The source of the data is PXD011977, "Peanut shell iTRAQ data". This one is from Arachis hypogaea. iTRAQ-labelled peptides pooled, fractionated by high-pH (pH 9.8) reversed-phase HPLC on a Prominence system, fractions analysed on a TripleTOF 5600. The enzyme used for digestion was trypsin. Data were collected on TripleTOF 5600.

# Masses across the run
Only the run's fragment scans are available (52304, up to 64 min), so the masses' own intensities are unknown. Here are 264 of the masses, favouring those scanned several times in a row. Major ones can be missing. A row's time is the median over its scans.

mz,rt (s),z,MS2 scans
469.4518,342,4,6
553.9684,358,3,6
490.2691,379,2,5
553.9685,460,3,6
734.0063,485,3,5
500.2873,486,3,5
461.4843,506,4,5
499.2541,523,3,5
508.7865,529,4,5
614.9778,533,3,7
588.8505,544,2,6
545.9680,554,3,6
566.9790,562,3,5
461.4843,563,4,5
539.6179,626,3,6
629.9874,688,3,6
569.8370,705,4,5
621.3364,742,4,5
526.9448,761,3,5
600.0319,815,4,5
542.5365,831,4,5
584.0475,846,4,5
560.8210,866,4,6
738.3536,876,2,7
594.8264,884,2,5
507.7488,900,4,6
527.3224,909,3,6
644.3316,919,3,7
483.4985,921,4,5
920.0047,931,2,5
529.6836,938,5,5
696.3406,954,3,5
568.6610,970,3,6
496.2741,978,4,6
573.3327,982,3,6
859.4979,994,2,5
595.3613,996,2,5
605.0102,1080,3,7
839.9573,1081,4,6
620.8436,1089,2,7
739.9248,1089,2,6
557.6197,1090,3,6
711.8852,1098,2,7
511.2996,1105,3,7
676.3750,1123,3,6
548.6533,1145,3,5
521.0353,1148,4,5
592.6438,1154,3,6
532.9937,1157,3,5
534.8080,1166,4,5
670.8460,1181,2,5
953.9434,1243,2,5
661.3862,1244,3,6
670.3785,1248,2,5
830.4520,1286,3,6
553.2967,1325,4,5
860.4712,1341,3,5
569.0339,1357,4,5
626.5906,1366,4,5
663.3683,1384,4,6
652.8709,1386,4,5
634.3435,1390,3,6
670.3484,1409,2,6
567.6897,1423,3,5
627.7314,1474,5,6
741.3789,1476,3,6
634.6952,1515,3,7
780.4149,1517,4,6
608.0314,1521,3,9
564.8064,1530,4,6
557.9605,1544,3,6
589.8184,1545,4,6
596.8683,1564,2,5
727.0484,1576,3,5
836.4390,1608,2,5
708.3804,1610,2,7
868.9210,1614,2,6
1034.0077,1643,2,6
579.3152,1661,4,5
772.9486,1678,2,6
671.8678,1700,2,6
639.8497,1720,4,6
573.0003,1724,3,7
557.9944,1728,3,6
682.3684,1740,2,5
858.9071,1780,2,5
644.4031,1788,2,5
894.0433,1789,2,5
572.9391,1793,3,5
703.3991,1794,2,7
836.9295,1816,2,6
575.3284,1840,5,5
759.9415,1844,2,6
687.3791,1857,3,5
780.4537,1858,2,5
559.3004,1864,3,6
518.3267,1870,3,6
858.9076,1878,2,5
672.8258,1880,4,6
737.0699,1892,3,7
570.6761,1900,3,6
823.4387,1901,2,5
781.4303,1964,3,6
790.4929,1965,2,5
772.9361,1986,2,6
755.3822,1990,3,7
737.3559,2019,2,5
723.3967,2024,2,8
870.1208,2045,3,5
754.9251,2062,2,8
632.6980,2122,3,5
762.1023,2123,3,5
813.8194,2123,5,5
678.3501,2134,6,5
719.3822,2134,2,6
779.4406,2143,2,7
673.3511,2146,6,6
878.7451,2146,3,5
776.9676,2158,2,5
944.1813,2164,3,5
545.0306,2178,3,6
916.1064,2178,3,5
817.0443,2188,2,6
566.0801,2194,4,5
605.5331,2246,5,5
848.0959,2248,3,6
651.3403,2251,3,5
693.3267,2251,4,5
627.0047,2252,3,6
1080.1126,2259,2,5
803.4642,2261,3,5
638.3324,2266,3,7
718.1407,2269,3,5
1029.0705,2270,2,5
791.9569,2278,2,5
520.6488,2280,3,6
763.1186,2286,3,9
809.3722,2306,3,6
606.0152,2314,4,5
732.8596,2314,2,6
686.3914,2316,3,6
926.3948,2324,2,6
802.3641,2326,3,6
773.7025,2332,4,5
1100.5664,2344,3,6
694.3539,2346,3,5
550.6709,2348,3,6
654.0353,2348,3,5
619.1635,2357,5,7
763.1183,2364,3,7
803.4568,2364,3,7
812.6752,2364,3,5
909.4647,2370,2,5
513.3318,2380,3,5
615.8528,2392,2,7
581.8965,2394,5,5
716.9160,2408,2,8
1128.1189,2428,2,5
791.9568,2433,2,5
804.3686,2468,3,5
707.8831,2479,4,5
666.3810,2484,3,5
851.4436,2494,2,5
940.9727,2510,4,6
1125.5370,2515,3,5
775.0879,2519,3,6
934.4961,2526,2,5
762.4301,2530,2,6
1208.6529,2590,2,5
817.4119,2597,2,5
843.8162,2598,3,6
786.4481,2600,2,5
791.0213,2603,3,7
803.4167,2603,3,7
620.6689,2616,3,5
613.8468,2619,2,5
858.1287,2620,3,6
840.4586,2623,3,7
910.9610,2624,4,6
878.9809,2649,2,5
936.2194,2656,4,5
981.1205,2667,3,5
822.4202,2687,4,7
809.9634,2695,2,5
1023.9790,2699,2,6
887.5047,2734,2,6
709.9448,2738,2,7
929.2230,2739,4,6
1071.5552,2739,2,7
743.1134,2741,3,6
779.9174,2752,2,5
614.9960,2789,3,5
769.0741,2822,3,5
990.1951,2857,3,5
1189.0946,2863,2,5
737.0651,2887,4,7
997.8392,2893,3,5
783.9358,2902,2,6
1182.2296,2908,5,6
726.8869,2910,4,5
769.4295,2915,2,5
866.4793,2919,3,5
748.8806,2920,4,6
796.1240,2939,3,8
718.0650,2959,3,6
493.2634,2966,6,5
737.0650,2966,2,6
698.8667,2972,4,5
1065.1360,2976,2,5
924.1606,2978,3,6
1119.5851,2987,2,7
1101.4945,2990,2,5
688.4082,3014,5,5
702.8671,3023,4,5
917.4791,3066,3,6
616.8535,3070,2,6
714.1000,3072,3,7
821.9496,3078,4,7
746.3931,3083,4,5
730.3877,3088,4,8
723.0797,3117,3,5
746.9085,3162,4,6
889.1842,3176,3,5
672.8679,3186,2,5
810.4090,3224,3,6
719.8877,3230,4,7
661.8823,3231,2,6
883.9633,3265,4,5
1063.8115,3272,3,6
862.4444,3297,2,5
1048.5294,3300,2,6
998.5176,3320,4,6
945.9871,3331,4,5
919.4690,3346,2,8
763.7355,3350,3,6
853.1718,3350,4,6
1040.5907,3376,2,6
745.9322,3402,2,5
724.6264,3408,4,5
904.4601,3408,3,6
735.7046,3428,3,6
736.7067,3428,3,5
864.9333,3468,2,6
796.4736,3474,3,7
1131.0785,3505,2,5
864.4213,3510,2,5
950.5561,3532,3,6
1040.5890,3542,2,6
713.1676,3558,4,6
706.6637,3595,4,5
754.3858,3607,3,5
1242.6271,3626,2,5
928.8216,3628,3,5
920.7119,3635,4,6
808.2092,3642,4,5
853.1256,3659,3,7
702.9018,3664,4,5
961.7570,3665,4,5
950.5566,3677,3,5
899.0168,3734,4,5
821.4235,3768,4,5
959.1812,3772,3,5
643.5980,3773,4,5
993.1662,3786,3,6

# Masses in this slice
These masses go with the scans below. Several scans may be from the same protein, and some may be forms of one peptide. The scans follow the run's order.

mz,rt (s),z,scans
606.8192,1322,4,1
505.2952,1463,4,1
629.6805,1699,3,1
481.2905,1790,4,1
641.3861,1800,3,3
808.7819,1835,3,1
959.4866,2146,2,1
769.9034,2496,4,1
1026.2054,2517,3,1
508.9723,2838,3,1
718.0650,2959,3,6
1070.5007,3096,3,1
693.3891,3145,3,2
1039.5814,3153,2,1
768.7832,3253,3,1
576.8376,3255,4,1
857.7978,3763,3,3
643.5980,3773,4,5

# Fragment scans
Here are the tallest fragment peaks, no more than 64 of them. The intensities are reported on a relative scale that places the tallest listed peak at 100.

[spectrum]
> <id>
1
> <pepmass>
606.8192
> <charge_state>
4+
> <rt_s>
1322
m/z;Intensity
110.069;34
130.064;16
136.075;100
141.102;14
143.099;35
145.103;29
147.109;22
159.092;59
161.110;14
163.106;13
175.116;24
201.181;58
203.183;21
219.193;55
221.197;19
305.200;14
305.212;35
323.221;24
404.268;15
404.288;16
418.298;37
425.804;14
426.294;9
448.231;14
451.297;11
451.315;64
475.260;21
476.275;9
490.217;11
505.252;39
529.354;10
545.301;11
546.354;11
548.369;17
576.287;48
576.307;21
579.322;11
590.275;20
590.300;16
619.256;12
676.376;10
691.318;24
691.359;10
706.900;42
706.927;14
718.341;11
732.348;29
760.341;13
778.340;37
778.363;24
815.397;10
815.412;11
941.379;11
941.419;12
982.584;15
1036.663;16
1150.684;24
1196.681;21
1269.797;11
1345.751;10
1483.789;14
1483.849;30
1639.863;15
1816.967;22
Annotated peaks: 175.116: y1 +R, 448.231: y3 +WS, 505.252: y4 +G, 576.287: y5 +A, 691.318: y6 +D, 778.340: y7 +S, 941.419: y8 +Y, 418.298: b1 +[iTRAQ8plex]-L, 425.804: b2 2+ +K[iTRAQ8plex], 1036.663: b4 +GE, 1150.684: b5 +N, 706.900: b7 2+ +FD, 1483.849: b8 +A, 760.341: y7-H2O, 136.075: Y immonium, 159.092: W immonium, 305.212: intact tag
Best candidate: [iTRAQ8plex]-LK[iTRAQ8plex]GENFDAYSDAGWSR
ID confidence: 90%
From: EF-hand domain-containing protein (Ahy_B02g059439, A0A445AGT6)

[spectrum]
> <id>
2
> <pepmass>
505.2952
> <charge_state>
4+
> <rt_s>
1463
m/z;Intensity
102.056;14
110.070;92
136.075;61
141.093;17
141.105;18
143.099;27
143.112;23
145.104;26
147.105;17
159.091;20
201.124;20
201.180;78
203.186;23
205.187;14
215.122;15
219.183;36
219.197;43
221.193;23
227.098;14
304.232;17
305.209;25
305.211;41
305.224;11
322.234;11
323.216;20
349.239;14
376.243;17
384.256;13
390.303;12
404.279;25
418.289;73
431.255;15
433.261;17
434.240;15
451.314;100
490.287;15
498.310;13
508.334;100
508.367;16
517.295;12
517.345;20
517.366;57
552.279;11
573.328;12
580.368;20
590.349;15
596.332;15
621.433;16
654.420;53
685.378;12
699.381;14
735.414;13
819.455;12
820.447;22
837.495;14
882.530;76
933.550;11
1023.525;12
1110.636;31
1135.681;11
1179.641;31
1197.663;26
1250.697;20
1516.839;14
Annotated peaks: 451.314: y1 +K[iTRAQ8plex], 508.334: y2 +G, 418.289: b1 +[iTRAQ8plex]-I, 517.366: b2 +V, 654.420: b3 +H, 384.256: b4 2+ +I, 882.530: b5 +D, 498.310: b6 2+ +I, 1110.636: b7 +D, 1197.663: b8 +S, 699.381: b10 2+ +AE, 1179.641: b8-H2O, 1250.697: b9-H2O, 390.303: a1, 102.056: E immonium, 110.070: H immonium, 305.211: intact tag
Best candidate: [iTRAQ8plex]-IVHIDIDSAEIGK[iTRAQ8plex]
ID confidence: 99%
From: Acetolactate synthase (Ahy_A08g041222, A0A445C208)

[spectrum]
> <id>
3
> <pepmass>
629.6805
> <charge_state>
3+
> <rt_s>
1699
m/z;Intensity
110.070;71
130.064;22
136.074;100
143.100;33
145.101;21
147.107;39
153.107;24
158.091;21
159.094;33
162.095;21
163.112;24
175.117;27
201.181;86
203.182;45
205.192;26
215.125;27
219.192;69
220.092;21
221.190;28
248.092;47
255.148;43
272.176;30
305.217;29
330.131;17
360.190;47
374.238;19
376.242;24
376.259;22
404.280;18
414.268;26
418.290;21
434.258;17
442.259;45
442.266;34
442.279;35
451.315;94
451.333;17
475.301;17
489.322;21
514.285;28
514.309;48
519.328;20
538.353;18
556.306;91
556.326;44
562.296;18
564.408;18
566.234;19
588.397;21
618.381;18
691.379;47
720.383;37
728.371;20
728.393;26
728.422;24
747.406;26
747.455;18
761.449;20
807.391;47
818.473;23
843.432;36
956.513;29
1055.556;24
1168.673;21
Annotated peaks: 175.117: y1 +R, 272.176: y2 +P, 728.393: y6, 843.432: y7 +D, 956.513: y8 +L, 1055.556: y9 +V, 1168.673: y10 +L, 442.266: b1 +[iTRAQ8plex]-H, 556.306: b2 +N, 360.190: b3 2+ +Y, 158.091: y1-NH3, 255.148: y2-NH3, 414.268: a1, 691.379: a3, 330.131: int DVD, 110.070: H immonium, 136.074: Y immonium
Best candidate: [iTRAQ8plex]-HNYLVLDVDEIPR
ID confidence: 99%
From: Acetolactate synthase (Ahy_A08g041222, A0A445C208)

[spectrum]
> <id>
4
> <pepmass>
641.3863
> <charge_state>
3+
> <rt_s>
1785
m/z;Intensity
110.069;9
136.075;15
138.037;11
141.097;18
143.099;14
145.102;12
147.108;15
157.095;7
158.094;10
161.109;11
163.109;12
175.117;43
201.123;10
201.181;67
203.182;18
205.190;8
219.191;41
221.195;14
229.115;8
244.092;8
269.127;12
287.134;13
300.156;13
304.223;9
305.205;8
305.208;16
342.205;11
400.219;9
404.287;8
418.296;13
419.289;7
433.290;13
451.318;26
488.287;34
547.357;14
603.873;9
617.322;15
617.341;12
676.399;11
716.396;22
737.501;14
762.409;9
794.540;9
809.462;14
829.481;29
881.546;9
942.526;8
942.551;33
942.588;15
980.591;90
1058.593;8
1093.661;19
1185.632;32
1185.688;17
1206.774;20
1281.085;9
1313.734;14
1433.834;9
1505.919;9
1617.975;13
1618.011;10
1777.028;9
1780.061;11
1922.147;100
Annotated peaks: 175.117: y1 +R, 488.287: y4 +ALE, 617.322: y5 +E, 716.396: y6 +V, 829.481: y7 +L, 942.551: y8 +I, 1185.632: y11 +GAD, 737.501: b1 +[iTRAQ8plex]-K[iTRAQ8plex], 794.540: b2 +G, 433.290: b3 2+ +A, 980.591: b4 +D, 1093.661: b5 +I, 1206.774: b6 +L, 1505.919: b9 +VEA, 158.094: y1-NH3, 287.134: y2-NH3, 400.219: y3-NH3, 300.156: y5-H2O 2+, 1922.147: precursor, 244.092: int GAD
Best candidate: [iTRAQ8plex]-K[iTRAQ8plex]GADILVEALER
ID confidence: 99%
From: Acetolactate synthase (Ahy_A08g041222, A0A445C208)

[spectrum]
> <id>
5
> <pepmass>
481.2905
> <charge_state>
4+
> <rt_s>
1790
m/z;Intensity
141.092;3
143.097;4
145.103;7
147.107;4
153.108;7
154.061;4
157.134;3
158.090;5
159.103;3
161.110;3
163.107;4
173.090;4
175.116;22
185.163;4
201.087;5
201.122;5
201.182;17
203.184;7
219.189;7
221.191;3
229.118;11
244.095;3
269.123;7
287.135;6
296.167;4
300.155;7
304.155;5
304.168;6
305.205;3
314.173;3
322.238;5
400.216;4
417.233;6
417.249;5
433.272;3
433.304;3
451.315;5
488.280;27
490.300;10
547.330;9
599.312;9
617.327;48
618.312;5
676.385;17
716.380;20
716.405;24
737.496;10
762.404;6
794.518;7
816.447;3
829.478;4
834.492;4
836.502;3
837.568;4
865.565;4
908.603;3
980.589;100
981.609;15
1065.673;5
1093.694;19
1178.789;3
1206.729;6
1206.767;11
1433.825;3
The same neutral mass as scan 4, in a different charge state and at about the same time. Recurring here: scan 4's b4, b6, y1, y4, y5, y6 and y7.
Annotated peaks: 175.116: y1 +R, 304.168: y2 +E, 417.249: y3 +L, 488.280: y4 +A, 617.327: y5 +E, 716.405: y6 +V, 829.478: y7 +L, 865.565: b3 +[iTRAQ8plex]-K[iTRAQ8plex]GA, 980.589: b4 +D, 1093.694: b5 +I, 1206.767: b6 +L, 158.090: y1-NH3, 287.135: y2-NH3, 400.216: y3-NH3, 599.312: y5-H2O, 837.568: a3, 173.090: int EA-CO, 201.087: int EA, 201.122: int DI-CO, 229.118: int DI, 300.155: int ADI, 314.173: int EAL
Best candidate: [iTRAQ8plex]-K[iTRAQ8plex]GADILVEALER
ID confidence: 99%
From: Acetolactate synthase (Ahy_A08g041222, A0A445C208)

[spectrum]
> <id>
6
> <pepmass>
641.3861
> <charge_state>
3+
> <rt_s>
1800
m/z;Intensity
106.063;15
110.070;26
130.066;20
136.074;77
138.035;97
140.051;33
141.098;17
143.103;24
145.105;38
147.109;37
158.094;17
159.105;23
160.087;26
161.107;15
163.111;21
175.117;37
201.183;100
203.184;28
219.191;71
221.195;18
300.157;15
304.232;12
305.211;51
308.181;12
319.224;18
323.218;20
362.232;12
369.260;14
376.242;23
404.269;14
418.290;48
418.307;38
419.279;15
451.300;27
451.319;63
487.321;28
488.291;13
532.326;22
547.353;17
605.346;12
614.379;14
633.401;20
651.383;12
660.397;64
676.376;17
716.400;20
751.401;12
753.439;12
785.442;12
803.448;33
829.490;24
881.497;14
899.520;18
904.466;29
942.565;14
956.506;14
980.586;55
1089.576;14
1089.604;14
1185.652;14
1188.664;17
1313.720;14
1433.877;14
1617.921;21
Same precursor as scan 4 and at about the same time. The peaks in common include scan 4's b4, y1, y4, y6, y7, y8 and y11.
Annotated peaks: 175.117: y1 +R, 488.291: y4 +ALE, 716.400: y6 +VE, 829.490: y7 +L, 942.565: y8 +I, 1185.652: y11 +GAD, 369.260: b1 2+ +[iTRAQ8plex]-K[iTRAQ8plex], 980.586: b4 +GAD, 547.353: b5 2+ +I, 158.094: y1-NH3, 300.157: y5-H2O 2+
Best candidate: [iTRAQ8plex]-K[iTRAQ8plex]GADILVEALER
ID confidence: 90%
From: Acetolactate synthase (Ahy_A08g041222, A0A445C208)

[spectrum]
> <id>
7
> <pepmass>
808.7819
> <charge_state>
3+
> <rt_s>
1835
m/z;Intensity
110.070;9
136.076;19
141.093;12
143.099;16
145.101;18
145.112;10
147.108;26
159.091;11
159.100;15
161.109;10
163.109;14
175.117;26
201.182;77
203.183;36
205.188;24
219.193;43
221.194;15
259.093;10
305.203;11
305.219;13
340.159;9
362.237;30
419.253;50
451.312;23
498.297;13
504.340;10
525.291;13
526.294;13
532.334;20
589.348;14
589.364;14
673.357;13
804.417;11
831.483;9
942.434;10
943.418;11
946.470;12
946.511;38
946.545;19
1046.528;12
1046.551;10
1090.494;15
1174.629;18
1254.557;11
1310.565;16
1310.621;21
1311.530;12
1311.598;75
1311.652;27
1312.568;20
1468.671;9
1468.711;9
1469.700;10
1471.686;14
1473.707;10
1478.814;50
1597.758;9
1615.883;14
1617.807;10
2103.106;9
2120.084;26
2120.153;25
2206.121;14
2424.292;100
Annotated peaks: 451.312: y1 +K[iTRAQ8plex], 1478.814: y9, 419.253: b1 +[iTRAQ8plex]-N, 532.334: b2 +L, 589.364: b3 +G, 831.483: b5 +LE, 946.511: b6 +D, 504.340: a2, 159.091: W immonium
Best candidate: [iTRAQ8plex]-NLGLEDWREELSVQK[iTRAQ8plex]
ID confidence: 90%
From: Acetolactate synthase (Ahy_A08g041222, A0A445C208)

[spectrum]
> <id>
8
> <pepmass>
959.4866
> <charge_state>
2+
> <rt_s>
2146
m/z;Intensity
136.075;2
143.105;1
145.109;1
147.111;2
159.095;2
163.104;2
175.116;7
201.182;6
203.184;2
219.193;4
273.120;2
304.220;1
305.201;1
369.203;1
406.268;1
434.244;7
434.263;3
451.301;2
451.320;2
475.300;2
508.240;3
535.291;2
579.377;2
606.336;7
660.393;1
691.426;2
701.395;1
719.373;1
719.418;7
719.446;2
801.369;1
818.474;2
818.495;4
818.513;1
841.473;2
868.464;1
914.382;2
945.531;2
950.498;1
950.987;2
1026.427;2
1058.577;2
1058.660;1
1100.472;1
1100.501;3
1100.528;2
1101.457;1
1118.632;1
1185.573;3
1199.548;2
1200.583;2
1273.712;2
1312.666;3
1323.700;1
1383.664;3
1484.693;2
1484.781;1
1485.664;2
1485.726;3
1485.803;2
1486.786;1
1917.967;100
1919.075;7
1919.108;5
Annotated peaks: 175.116: y1 +R, 508.240: y4 +FAD, 914.382: y7 +NYE, 1100.472: y8 +W, 1199.548: y9 +V, 1383.664: y11 +AL, 1484.693: y12 +T, 434.263: b1 +[iTRAQ8plex]-E, 535.291: b2 +T, 606.336: b3 +A, 719.418: b4 +L, 818.495: b5 +V, 1118.632: b7 +WN, 273.120: y2-NH3, 701.395: b4-H2O, 406.268: a1, 691.426: a4, 950.498: precursor-H2O 2+, 950.987: precursor-NH3 2+, 136.075: Y immonium
Best candidate: [iTRAQ8plex]-ETALVWNYEFADR
ID confidence: 99%
From: alpha,alpha-trehalose-phosphate synthase (UDP-forming) (DS421_19g672170, A0A6B9VFY2)

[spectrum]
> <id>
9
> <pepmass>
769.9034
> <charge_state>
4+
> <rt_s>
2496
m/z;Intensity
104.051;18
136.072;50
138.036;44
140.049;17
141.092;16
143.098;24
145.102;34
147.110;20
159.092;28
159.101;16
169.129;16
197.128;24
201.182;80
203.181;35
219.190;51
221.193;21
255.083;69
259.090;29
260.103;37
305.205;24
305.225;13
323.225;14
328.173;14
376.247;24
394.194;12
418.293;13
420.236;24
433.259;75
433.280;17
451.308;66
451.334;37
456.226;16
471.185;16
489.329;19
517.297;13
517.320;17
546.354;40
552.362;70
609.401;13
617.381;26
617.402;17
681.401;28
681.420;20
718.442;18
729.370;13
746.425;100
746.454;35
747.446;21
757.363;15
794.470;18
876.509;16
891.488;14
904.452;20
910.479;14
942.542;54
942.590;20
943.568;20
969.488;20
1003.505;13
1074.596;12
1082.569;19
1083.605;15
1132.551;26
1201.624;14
Annotated peaks: 451.308: y1 +K[iTRAQ8plex], 552.362: y2 +T, 681.401: y3 +E, 794.470: y4 +I, 433.259: b1 +[iTRAQ8plex]-Q, 546.354: b2 +I, 617.402: b3 +A, 746.425: b4 +E, 942.542: b6 +PV, 1201.624: b8 +MQ, 891.488: y5-NH3, 104.051: M immonium, 136.072: Y immonium
Best candidate: [iTRAQ8plex]-QIAEPVMQLYTETTDGSNIETK[iTRAQ8plex]
ID confidence: 90%
From: alpha,alpha-trehalose-phosphate synthase (UDP-forming) (DS421_19g672170, A0A6B9VFY2)

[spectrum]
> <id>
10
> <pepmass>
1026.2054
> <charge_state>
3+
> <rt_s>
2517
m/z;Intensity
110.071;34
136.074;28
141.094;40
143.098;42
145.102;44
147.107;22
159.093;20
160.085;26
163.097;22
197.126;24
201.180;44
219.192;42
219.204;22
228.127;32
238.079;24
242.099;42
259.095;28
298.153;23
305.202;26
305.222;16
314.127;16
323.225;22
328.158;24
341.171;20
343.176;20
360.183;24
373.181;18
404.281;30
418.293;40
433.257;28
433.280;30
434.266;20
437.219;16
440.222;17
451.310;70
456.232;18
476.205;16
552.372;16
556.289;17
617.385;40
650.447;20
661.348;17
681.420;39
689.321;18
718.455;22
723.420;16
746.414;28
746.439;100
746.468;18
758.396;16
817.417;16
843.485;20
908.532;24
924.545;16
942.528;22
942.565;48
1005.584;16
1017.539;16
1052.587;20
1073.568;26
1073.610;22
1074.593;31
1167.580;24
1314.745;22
Same neutral mass as scan 9, at another charge and at about the same time. The peaks in common include scan 9's b4, y1 and y2.
Annotated peaks: 451.310: y1 +K[iTRAQ8plex], 552.372: y2 +T, 681.420: y3 +E, 908.532: y5 +NI, 1052.587: y7 +GS, 433.280: b1 +[iTRAQ8plex]-Q, 617.385: b3 +IA, 746.439: b4 +E, 843.485: b5 +P, 942.565: b6 +V, 1073.610: b7 +M, 1314.745: b9 +QL, 924.545: b6-H2O, 456.232: int PVMQ, 136.074: Y immonium
Best candidate: [iTRAQ8plex]-QIAEPVMQLYTETTDGSNIETK[iTRAQ8plex]
ID confidence: 99%
From: alpha,alpha-trehalose-phosphate synthase (UDP-forming) (DS421_19g672170, A0A6B9VFY2)

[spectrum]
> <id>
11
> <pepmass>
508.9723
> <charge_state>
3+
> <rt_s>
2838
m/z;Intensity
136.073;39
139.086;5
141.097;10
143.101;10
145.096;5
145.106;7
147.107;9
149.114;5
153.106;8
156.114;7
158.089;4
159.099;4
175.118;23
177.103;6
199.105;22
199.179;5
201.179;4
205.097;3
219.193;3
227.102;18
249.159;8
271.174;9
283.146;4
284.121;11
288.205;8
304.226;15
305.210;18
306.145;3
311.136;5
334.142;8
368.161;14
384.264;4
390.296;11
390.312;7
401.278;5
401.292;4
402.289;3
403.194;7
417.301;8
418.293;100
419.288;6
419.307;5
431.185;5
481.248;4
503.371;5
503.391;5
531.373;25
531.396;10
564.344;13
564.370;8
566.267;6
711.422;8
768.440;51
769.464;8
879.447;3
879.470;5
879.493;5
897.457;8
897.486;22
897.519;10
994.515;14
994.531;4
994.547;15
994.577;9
Annotated peaks: 175.118: y1 +R, 288.205: y2 +L, 401.292: y3 +I, 564.344: y4 +Y, 711.422: y5 +F, 768.440: y6 +G, 897.486: y7 +E, 994.531: y8 +P, 418.293: b1 +[iTRAQ8plex]-L, 531.373: b2 +L, 271.174: y2-NH3, 384.264: y3-NH3, 879.470: y7-H2O, 390.296: a1, 503.391: a2, 177.103: int GF-CO, 199.105: int PE-CO, 205.097: int GF, 227.102: int PE, 283.146: int FY-CO, 284.121: int PEG, 311.136: int FY, 368.161: int GFY, 136.073: Y immonium, 305.210: intact tag
Best candidate: [iTRAQ8plex]-LLPEGFYILR
ID confidence: 99%
From: AB hydrolase-1 domain-containing protein (Ahy_B03g063251, A0A444ZX50)

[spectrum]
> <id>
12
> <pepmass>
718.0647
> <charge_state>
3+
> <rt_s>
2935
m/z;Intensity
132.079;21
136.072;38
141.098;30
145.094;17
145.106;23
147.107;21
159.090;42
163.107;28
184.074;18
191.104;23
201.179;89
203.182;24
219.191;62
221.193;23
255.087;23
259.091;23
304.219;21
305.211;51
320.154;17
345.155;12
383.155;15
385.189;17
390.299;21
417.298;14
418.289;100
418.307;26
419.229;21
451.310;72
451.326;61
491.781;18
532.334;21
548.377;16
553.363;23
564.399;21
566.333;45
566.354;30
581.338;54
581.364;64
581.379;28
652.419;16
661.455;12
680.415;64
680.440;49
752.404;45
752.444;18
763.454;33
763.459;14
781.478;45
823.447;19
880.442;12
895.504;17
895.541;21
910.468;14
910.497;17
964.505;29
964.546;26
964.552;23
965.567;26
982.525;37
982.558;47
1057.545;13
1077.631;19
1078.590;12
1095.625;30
Annotated peaks: 451.326: y1 +K[iTRAQ8plex], 566.354: y2 +D, 823.447: y4 +AW, 910.497: y5 +S, 1057.545: y6 +F, 418.289: b1 +[iTRAQ8plex]-L, 581.364: b2 +Y, 680.440: b3 +V, 781.478: b4 +T, 895.504: b5 +N, 982.558: b6 +S, 1095.625: b7 +L, 763.459: b4-H2O, 964.546: b6-H2O, 1077.631: b7-H2O, 1078.590: b7-NH3, 390.299: a1, 553.363: a2, 345.155: int SAW, 419.229: int LFSA, 159.090: W immonium, 305.211: intact tag
Best candidate: [iTRAQ8plex]-LYVTNSLFSAWDK[iTRAQ8plex]
ID confidence: 99%
From: Selenium-binding protein (Ahy_B03g068764, A0A445AAR7)

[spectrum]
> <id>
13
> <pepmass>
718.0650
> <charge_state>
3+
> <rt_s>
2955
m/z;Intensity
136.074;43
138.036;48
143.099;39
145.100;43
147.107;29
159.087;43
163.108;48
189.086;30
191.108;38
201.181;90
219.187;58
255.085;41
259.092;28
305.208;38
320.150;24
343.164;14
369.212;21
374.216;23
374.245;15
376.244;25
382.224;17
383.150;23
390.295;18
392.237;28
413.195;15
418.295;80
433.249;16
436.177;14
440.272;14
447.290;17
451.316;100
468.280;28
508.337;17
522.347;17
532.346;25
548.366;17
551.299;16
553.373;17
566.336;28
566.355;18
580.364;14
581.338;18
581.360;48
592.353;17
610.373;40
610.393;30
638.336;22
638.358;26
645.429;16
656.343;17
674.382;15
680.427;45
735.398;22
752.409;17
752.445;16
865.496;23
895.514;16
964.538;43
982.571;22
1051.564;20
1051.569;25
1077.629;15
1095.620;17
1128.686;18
The same precursor as scan 12 and at about the same time. Shared peaks include scan 12's b1, b2, b3, b5, b7 and y1.
Annotated peaks: 451.316: y1 +K[iTRAQ8plex], 566.336: y2 +D, 752.409: y3 +W, 418.295: b1 +[iTRAQ8plex]-L, 581.360: b2 +Y, 680.427: b3 +V, 895.514: b5 +TN, 1095.620: b7 +SL, 735.398: y3-NH3, 964.538: b6-H2O, 1077.629: b7-H2O, 390.295: a1, 553.373: a2, 136.074: Y immonium
Best candidate: [iTRAQ8plex]-LYVTNSLFSAWDK[iTRAQ8plex]
ID confidence: 99%
From: Selenium-binding protein (Ahy_B03g068764, A0A445AAR7)

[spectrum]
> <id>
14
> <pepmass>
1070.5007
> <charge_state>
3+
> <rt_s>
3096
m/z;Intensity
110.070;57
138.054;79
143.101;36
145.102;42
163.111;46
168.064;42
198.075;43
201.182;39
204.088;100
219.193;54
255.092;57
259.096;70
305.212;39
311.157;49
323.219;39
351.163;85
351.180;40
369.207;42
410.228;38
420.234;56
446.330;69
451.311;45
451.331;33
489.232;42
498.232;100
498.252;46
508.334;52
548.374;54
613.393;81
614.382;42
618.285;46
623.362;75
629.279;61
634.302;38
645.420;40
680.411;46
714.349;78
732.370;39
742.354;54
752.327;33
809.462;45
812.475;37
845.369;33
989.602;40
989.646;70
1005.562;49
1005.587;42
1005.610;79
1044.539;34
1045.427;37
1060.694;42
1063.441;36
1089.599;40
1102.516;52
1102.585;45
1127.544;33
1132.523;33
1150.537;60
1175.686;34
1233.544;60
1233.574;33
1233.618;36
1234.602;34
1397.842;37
Annotated peaks: 732.370: y7, 812.475: b5, 1044.539: b7 +TM, 714.349: y7-H2O, 305.212: intact tag
Best candidate: [iTRAQ8plex]-GFGFVTMSSETDMNDAIAALDGQSLDGR
ID confidence: 60%
From: RRM domain-containing protein (Ahy_B01g054087, A0A445AT93), if the peptide is right

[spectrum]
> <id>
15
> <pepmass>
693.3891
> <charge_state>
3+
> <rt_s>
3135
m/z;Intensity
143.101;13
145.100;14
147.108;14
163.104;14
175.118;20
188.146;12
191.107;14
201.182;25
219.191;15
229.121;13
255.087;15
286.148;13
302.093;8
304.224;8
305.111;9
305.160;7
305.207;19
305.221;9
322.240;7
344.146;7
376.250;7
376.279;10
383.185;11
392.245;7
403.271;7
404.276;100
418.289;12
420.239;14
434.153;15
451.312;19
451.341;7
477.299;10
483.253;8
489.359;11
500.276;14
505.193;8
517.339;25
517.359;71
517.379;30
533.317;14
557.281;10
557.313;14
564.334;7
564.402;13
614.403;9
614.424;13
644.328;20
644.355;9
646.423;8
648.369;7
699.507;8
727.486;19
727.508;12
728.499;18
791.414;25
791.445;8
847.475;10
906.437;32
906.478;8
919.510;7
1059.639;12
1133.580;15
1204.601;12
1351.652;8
Annotated peaks: 175.118: y1 +R, 500.276: y4 +PVE, 557.313: y5 +G, 644.328: y6 +S, 791.414: y7 +F, 906.437: y8 +D, 1133.580: y11 +GGL, 1204.601: y12 +A, 1351.652: y13 +F, 404.276: b1 +[iTRAQ8plex]-V, 517.359: b2 +I, 614.424: b3 +P, 727.508: b4 +I, 1059.639: b8, 286.148: y2-H2O, 483.253: y4-NH3, 376.279: a1, 699.507: a4, 229.121: int LD
Best candidate: [iTRAQ8plex]-VIPIFAGGLDFSGPVER
ID confidence: 99%
From: magnesium chelatase (Ahy_B02g060283, A0A445AIA6)

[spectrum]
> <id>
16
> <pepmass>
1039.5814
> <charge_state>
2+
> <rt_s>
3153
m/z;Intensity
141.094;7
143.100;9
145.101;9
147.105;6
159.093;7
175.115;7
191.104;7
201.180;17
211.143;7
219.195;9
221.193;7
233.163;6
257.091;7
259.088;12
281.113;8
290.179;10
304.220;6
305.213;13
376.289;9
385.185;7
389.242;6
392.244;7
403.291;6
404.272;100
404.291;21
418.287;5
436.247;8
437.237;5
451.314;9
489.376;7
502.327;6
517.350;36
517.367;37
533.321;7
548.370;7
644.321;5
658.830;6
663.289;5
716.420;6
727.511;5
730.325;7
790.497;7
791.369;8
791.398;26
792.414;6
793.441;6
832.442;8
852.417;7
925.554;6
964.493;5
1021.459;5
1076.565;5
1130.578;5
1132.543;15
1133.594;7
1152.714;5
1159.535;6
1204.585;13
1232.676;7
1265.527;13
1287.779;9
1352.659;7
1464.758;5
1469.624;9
Same neutral mass as scan 15, at another charge and at about the same time. Recurring here: that scan's b2, b4, y7 and y12.
Annotated peaks: 791.398: y7, 1204.585: y12, 1464.758: y14 +IF, 404.291: b1 +[iTRAQ8plex]-V, 517.367: b2 +I, 727.511: b4 +PI, 1287.779: b10, 376.289: a1, 489.376: a2, 305.213: intact tag
Best candidate: [iTRAQ8plex]-VIPIFAGGLDFSGPVER
ID confidence: 90%
From: magnesium chelatase (Ahy_B02g060283, A0A445AIA6)

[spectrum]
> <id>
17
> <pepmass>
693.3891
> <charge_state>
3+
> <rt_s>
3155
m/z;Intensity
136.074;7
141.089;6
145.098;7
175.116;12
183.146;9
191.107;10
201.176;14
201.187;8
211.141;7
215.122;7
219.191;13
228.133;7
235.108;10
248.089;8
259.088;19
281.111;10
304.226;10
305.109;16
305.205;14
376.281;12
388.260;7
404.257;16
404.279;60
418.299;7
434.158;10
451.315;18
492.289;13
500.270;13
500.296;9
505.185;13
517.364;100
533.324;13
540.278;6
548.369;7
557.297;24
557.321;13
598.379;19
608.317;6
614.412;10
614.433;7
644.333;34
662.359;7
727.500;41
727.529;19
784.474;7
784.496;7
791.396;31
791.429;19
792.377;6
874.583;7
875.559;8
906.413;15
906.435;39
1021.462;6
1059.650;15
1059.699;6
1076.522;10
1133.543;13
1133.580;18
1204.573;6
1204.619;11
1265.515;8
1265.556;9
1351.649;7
The same precursor as scan 15 and at about the same time. Shared peaks include that scan's b4, b8, y1, y4, y6, y7, y8 and y13.
Annotated peaks: 175.116: y1 +R, 500.270: y4 +PVE, 557.297: y5 +G, 644.333: y6 +S, 791.396: y7 +F, 906.435: y8 +D, 1076.522: y10 +GL, 1133.543: y11 +G, 1204.573: y12 +A, 1351.649: y13 +F, 404.279: b1 +[iTRAQ8plex]-V, 517.364: b2 +I, 614.412: b3 +P, 727.500: b4 +I, 874.583: b5 +F, 1059.650: b8 +AGG, 540.278: y5-NH3, 376.281: a1, 183.146: int IP-CO, 211.141: int IP, 228.133: int GGL, 235.108: int FS
Best candidate: [iTRAQ8plex]-VIPIFAGGLDFSGPVER
ID confidence: 99%
From: magnesium chelatase (Ahy_B02g060283, A0A445AIA6)

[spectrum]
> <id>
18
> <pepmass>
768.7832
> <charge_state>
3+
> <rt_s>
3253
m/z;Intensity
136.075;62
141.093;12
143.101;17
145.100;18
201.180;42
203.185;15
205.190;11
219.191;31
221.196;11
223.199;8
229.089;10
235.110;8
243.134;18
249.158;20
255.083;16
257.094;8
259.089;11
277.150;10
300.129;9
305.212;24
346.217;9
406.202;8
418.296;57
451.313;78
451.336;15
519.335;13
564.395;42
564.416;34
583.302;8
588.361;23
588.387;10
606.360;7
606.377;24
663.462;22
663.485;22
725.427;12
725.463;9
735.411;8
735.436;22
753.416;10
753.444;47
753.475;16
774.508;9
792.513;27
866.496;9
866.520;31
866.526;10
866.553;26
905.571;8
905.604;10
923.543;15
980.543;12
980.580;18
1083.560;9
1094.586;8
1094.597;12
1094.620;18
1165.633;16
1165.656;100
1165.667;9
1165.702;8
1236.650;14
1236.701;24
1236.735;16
Annotated peaks: 451.313: y1 +K[iTRAQ8plex], 564.395: y2 +L, 663.462: y3 +V, 792.513: y4 +E, 905.604: y5 +L, 418.296: b1 +[iTRAQ8plex]-L, 519.335: b2 +T, 606.377: b3 +S, 753.444: b4 +F, 866.526: b5 +L, 923.543: b6 +G, 980.580: b7 +G, 1094.620: b8 +N, 1165.656: b9 +A, 1236.701: b10 +A, 774.508: y4-H2O, 588.361: b3-H2O, 735.436: b4-H2O, 243.134: int LE, 300.129: int GGNA, 136.075: Y immonium, 305.212: intact tag
Best candidate: [iTRAQ8plex]-LTSFLGGNAAYLEVLK[iTRAQ8plex]
ID confidence: 99%
From: Galactokinase (Ahy_A01g001101, A0A445EM30)

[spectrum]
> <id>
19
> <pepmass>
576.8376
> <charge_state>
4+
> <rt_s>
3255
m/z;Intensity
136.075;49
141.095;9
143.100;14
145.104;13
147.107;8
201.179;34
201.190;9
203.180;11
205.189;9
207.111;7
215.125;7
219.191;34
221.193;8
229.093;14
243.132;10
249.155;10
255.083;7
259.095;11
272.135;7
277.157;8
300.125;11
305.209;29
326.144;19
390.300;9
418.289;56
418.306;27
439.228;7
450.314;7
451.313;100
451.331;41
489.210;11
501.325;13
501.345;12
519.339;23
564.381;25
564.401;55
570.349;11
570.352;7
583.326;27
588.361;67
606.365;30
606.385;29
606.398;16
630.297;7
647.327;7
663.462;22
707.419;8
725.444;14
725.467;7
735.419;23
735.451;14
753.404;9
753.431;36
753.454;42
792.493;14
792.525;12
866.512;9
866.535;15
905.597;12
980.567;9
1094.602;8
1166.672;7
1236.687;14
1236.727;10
The same neutral mass as scan 18, at another charge and at about the same time. Recurring here: that scan's b7, b8, b10, y1, y2, y3, y4 and y5.
Annotated peaks: 451.313: y1 +K[iTRAQ8plex], 564.401: y2 +L, 663.462: y3 +V, 792.525: y4 +E, 905.597: y5 +L, 570.352: y7 2+ +AY, 418.289: b1 +[iTRAQ8plex]-L, 519.339: b2 +T, 606.385: b3 +S, 753.454: b4 +F, 866.535: b5 +L, 980.567: b7 +GG, 1094.602: b8 +N, 1236.687: b10 +AA, 501.325: b2-H2O, 588.361: b3-H2O, 390.300: a1, 725.444: a4, 229.093: int GGN, 243.132: int LE, 136.075: Y immonium, 305.209: intact tag
Best candidate: [iTRAQ8plex]-LTSFLGGNAAYLEVLK[iTRAQ8plex]
ID confidence: 99%
From: Galactokinase (Ahy_A01g001101, A0A445EM30)

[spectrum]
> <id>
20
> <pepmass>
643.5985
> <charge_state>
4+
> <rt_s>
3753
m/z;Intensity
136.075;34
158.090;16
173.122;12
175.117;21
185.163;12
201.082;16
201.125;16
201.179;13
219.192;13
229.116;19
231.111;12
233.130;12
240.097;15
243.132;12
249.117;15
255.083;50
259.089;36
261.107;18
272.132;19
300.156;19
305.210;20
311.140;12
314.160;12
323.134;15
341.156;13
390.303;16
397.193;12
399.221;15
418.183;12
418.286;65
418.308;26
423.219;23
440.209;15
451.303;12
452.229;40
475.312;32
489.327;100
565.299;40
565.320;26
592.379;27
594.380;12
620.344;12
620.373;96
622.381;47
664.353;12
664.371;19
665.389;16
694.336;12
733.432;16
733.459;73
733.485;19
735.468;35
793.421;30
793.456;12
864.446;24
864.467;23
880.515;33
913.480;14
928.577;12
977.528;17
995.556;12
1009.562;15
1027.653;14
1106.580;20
Annotated peaks: 175.117: y1 +R, 452.229: y3 +YN, 565.299: y4 +I, 664.371: y5 +V, 793.421: y6 +E, 864.467: y7 +A, 977.528: y8 +I, 1106.580: y9 +E, 418.286: b1 +[iTRAQ8plex]-L, 489.327: b2 +A, 620.373: b3 +M, 733.459: b4 +L, 880.515: b5 +F, 1009.562: b6 +E, 158.090: y1-NH3, 272.132: y2-NH3, 390.303: a1, 592.379: a3, 229.116: int VE, 243.132: int EI, 136.075: Y immonium, 305.210: intact tag
Best candidate: [iTRAQ8plex]-LAMLFEQAGTVEIAEVIYNR
ID confidence: 99%
From: RRM domain-containing protein (Ahy_B01g054087, A0A445AT93)

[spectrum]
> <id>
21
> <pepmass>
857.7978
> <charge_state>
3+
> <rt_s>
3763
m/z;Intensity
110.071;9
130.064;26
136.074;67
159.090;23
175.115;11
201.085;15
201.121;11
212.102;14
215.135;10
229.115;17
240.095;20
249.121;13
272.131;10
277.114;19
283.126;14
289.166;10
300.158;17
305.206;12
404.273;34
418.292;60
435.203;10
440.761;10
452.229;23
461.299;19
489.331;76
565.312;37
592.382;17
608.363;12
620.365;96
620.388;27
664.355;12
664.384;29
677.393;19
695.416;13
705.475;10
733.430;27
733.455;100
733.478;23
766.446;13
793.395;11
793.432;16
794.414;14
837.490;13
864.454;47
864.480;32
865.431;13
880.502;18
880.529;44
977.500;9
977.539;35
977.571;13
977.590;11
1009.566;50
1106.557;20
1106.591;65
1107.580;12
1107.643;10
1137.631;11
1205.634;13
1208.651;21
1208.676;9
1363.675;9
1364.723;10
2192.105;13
Same neutral mass as scan 20, at another charge and at about the same time. Shared peaks include scan 20's b6, y3, y4, y5, y6, y7, y8 and y9.
Annotated peaks: 289.166: y2 +NR, 452.229: y3 +Y, 565.312: y4 +I, 664.384: y5 +V, 793.432: y6 +E, 864.454: y7 +A, 977.539: y8 +I, 1106.591: y9 +E, 1205.634: y10 +V, 418.292: b1 +[iTRAQ8plex]-L, 489.331: b2 +A, 620.365: b3 +M, 733.455: b4 +L, 880.529: b5 +F, 1009.566: b6 +E, 1137.631: b7 +Q, 1208.676: b8 +A, 272.131: y2-NH3, 435.203: y3-NH3, 592.382: a3, 300.158: int AEV, 136.074: Y immonium
Best candidate: [iTRAQ8plex]-LAMLFEQAGTVEIAEVIYNR
ID confidence: 99%
From: RRM domain-containing protein (Ahy_B01g054087, A0A445AT93)

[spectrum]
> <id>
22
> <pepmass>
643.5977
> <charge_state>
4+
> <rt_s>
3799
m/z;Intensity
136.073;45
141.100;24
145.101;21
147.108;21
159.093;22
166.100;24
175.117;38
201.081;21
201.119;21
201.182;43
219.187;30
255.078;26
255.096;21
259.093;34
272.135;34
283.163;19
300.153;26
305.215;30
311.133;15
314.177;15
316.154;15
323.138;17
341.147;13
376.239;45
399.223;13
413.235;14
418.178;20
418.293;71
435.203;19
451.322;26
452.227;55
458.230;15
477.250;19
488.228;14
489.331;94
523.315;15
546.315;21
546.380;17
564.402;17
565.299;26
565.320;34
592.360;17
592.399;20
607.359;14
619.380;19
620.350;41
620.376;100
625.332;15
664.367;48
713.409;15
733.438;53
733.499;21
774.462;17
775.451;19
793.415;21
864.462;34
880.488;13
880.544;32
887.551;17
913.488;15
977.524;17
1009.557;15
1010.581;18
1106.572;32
The same precursor as scan 20. Shared peaks include that scan's b6, y1, y3, y5, y6, y7, y8 and y9.
Annotated peaks: 175.117: y1 +R, 452.227: y3 +YN, 565.320: y4 +I, 283.163: y4 2+, 664.367: y5 +V, 793.415: y6 +E, 864.462: y7 +A, 977.524: y8 +I, 1106.572: y9 +E, 418.293: b1 +[iTRAQ8plex]-L, 489.331: b2 +A, 620.376: b3 +M, 880.544: b5 +LF, 1009.557: b6 +E, 272.135: y2-NH3, 435.203: y3-NH3, 300.153: int AEV, 413.235: int VEIA, 136.073: Y immonium
Best candidate: [iTRAQ8plex]-LAMLFEQAGTVEIAEVIYNR
ID confidence: 99%
From: RRM domain-containing protein (Ahy_B01g054087, A0A445AT93)

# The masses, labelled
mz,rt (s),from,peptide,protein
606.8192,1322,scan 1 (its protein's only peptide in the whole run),[iTRAQ8plex]-LK[iTRAQ8plex]GENFDAYSDAGWSR,EF-hand domain-containing protein (A0A445AGT6) (rests on one peptide)
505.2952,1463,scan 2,[iTRAQ8plex]-IVHIDIDSAEIGK[iTRAQ8plex],Acetolactate synthase (A0A445C208)
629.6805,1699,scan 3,[iTRAQ8plex]-HNYLVLDVDEIPR,Acetolactate synthase (A0A445C208)
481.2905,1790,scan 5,[iTRAQ8plex]-K[iTRAQ8plex]GADILVEALER,Acetolactate synthase (A0A445C208)
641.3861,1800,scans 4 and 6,[iTRAQ8plex]-K[iTRAQ8plex]GADILVEALER,Acetolactate synthase (A0A445C208)
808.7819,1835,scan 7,[iTRAQ8plex]-NLGLEDWREELSVQK[iTRAQ8plex],Acetolactate synthase (A0A445C208)
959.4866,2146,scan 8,[iTRAQ8plex]-ETALVWNYEFADR,"alpha,alpha-trehalose-phosphate synthase (UDP-forming) (A0A6B9VFY2)"
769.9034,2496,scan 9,[iTRAQ8plex]-QIAEPVMQLYTETTDGSNIETK[iTRAQ8plex],"alpha,alpha-trehalose-phosphate synthase (UDP-forming) (A0A6B9VFY2)"
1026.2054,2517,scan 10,[iTRAQ8plex]-QIAEPVMQLYTETTDGSNIETK[iTRAQ8plex],"alpha,alpha-trehalose-phosphate synthase (UDP-forming) (A0A6B9VFY2)"
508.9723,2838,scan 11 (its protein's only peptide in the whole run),[iTRAQ8plex]-LLPEGFYILR,AB hydrolase-1 domain-containing protein (A0A444ZX50) (rests on one peptide)
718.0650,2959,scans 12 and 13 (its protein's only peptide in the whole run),[iTRAQ8plex]-LYVTNSLFSAWDK[iTRAQ8plex],Selenium-binding protein (A0A445AAR7) (rests on one peptide)
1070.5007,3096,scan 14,[iTRAQ8plex]-GFGFVTMSSETDMNDAIAALDGQSLDGR (uncertain),"RRM domain-containing protein (A0A445AT93), if the peptide is right"
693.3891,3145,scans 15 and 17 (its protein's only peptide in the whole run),[iTRAQ8plex]-VIPIFAGGLDFSGPVER,magnesium chelatase (A0A445AIA6) (rests on one peptide)
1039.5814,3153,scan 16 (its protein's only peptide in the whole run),[iTRAQ8plex]-VIPIFAGGLDFSGPVER,magnesium chelatase (A0A445AIA6) (rests on one peptide)
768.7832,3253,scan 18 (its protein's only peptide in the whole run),[iTRAQ8plex]-LTSFLGGNAAYLEVLK[iTRAQ8plex],Galactokinase (A0A445EM30) (rests on one peptide)
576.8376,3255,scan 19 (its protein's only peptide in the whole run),[iTRAQ8plex]-LTSFLGGNAAYLEVLK[iTRAQ8plex],Galactokinase (A0A445EM30) (rests on one peptide)
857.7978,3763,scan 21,[iTRAQ8plex]-LAMLFEQAGTVEIAEVIYNR,RRM domain-containing protein (A0A445AT93)
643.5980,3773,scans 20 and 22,[iTRAQ8plex]-LAMLFEQAGTVEIAEVIYNR,RRM domain-containing protein (A0A445AT93)

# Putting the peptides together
- Scans 2, 3, 4, 5, 6 and 7: 4 peptides of Acetolactate synthase (Ahy_A08g041222, A0A445C208). These scans cover residues 93-104, 216-228, 386-398 and 430-444 of its 666 residues.
- Scans 8, 9 and 10: 2 peptides of alpha,alpha-trehalose-phosphate synthase (UDP-forming) (DS421_19g672170, A0A6B9VFY2). These scans cover residues 682-716 of its 855 residues.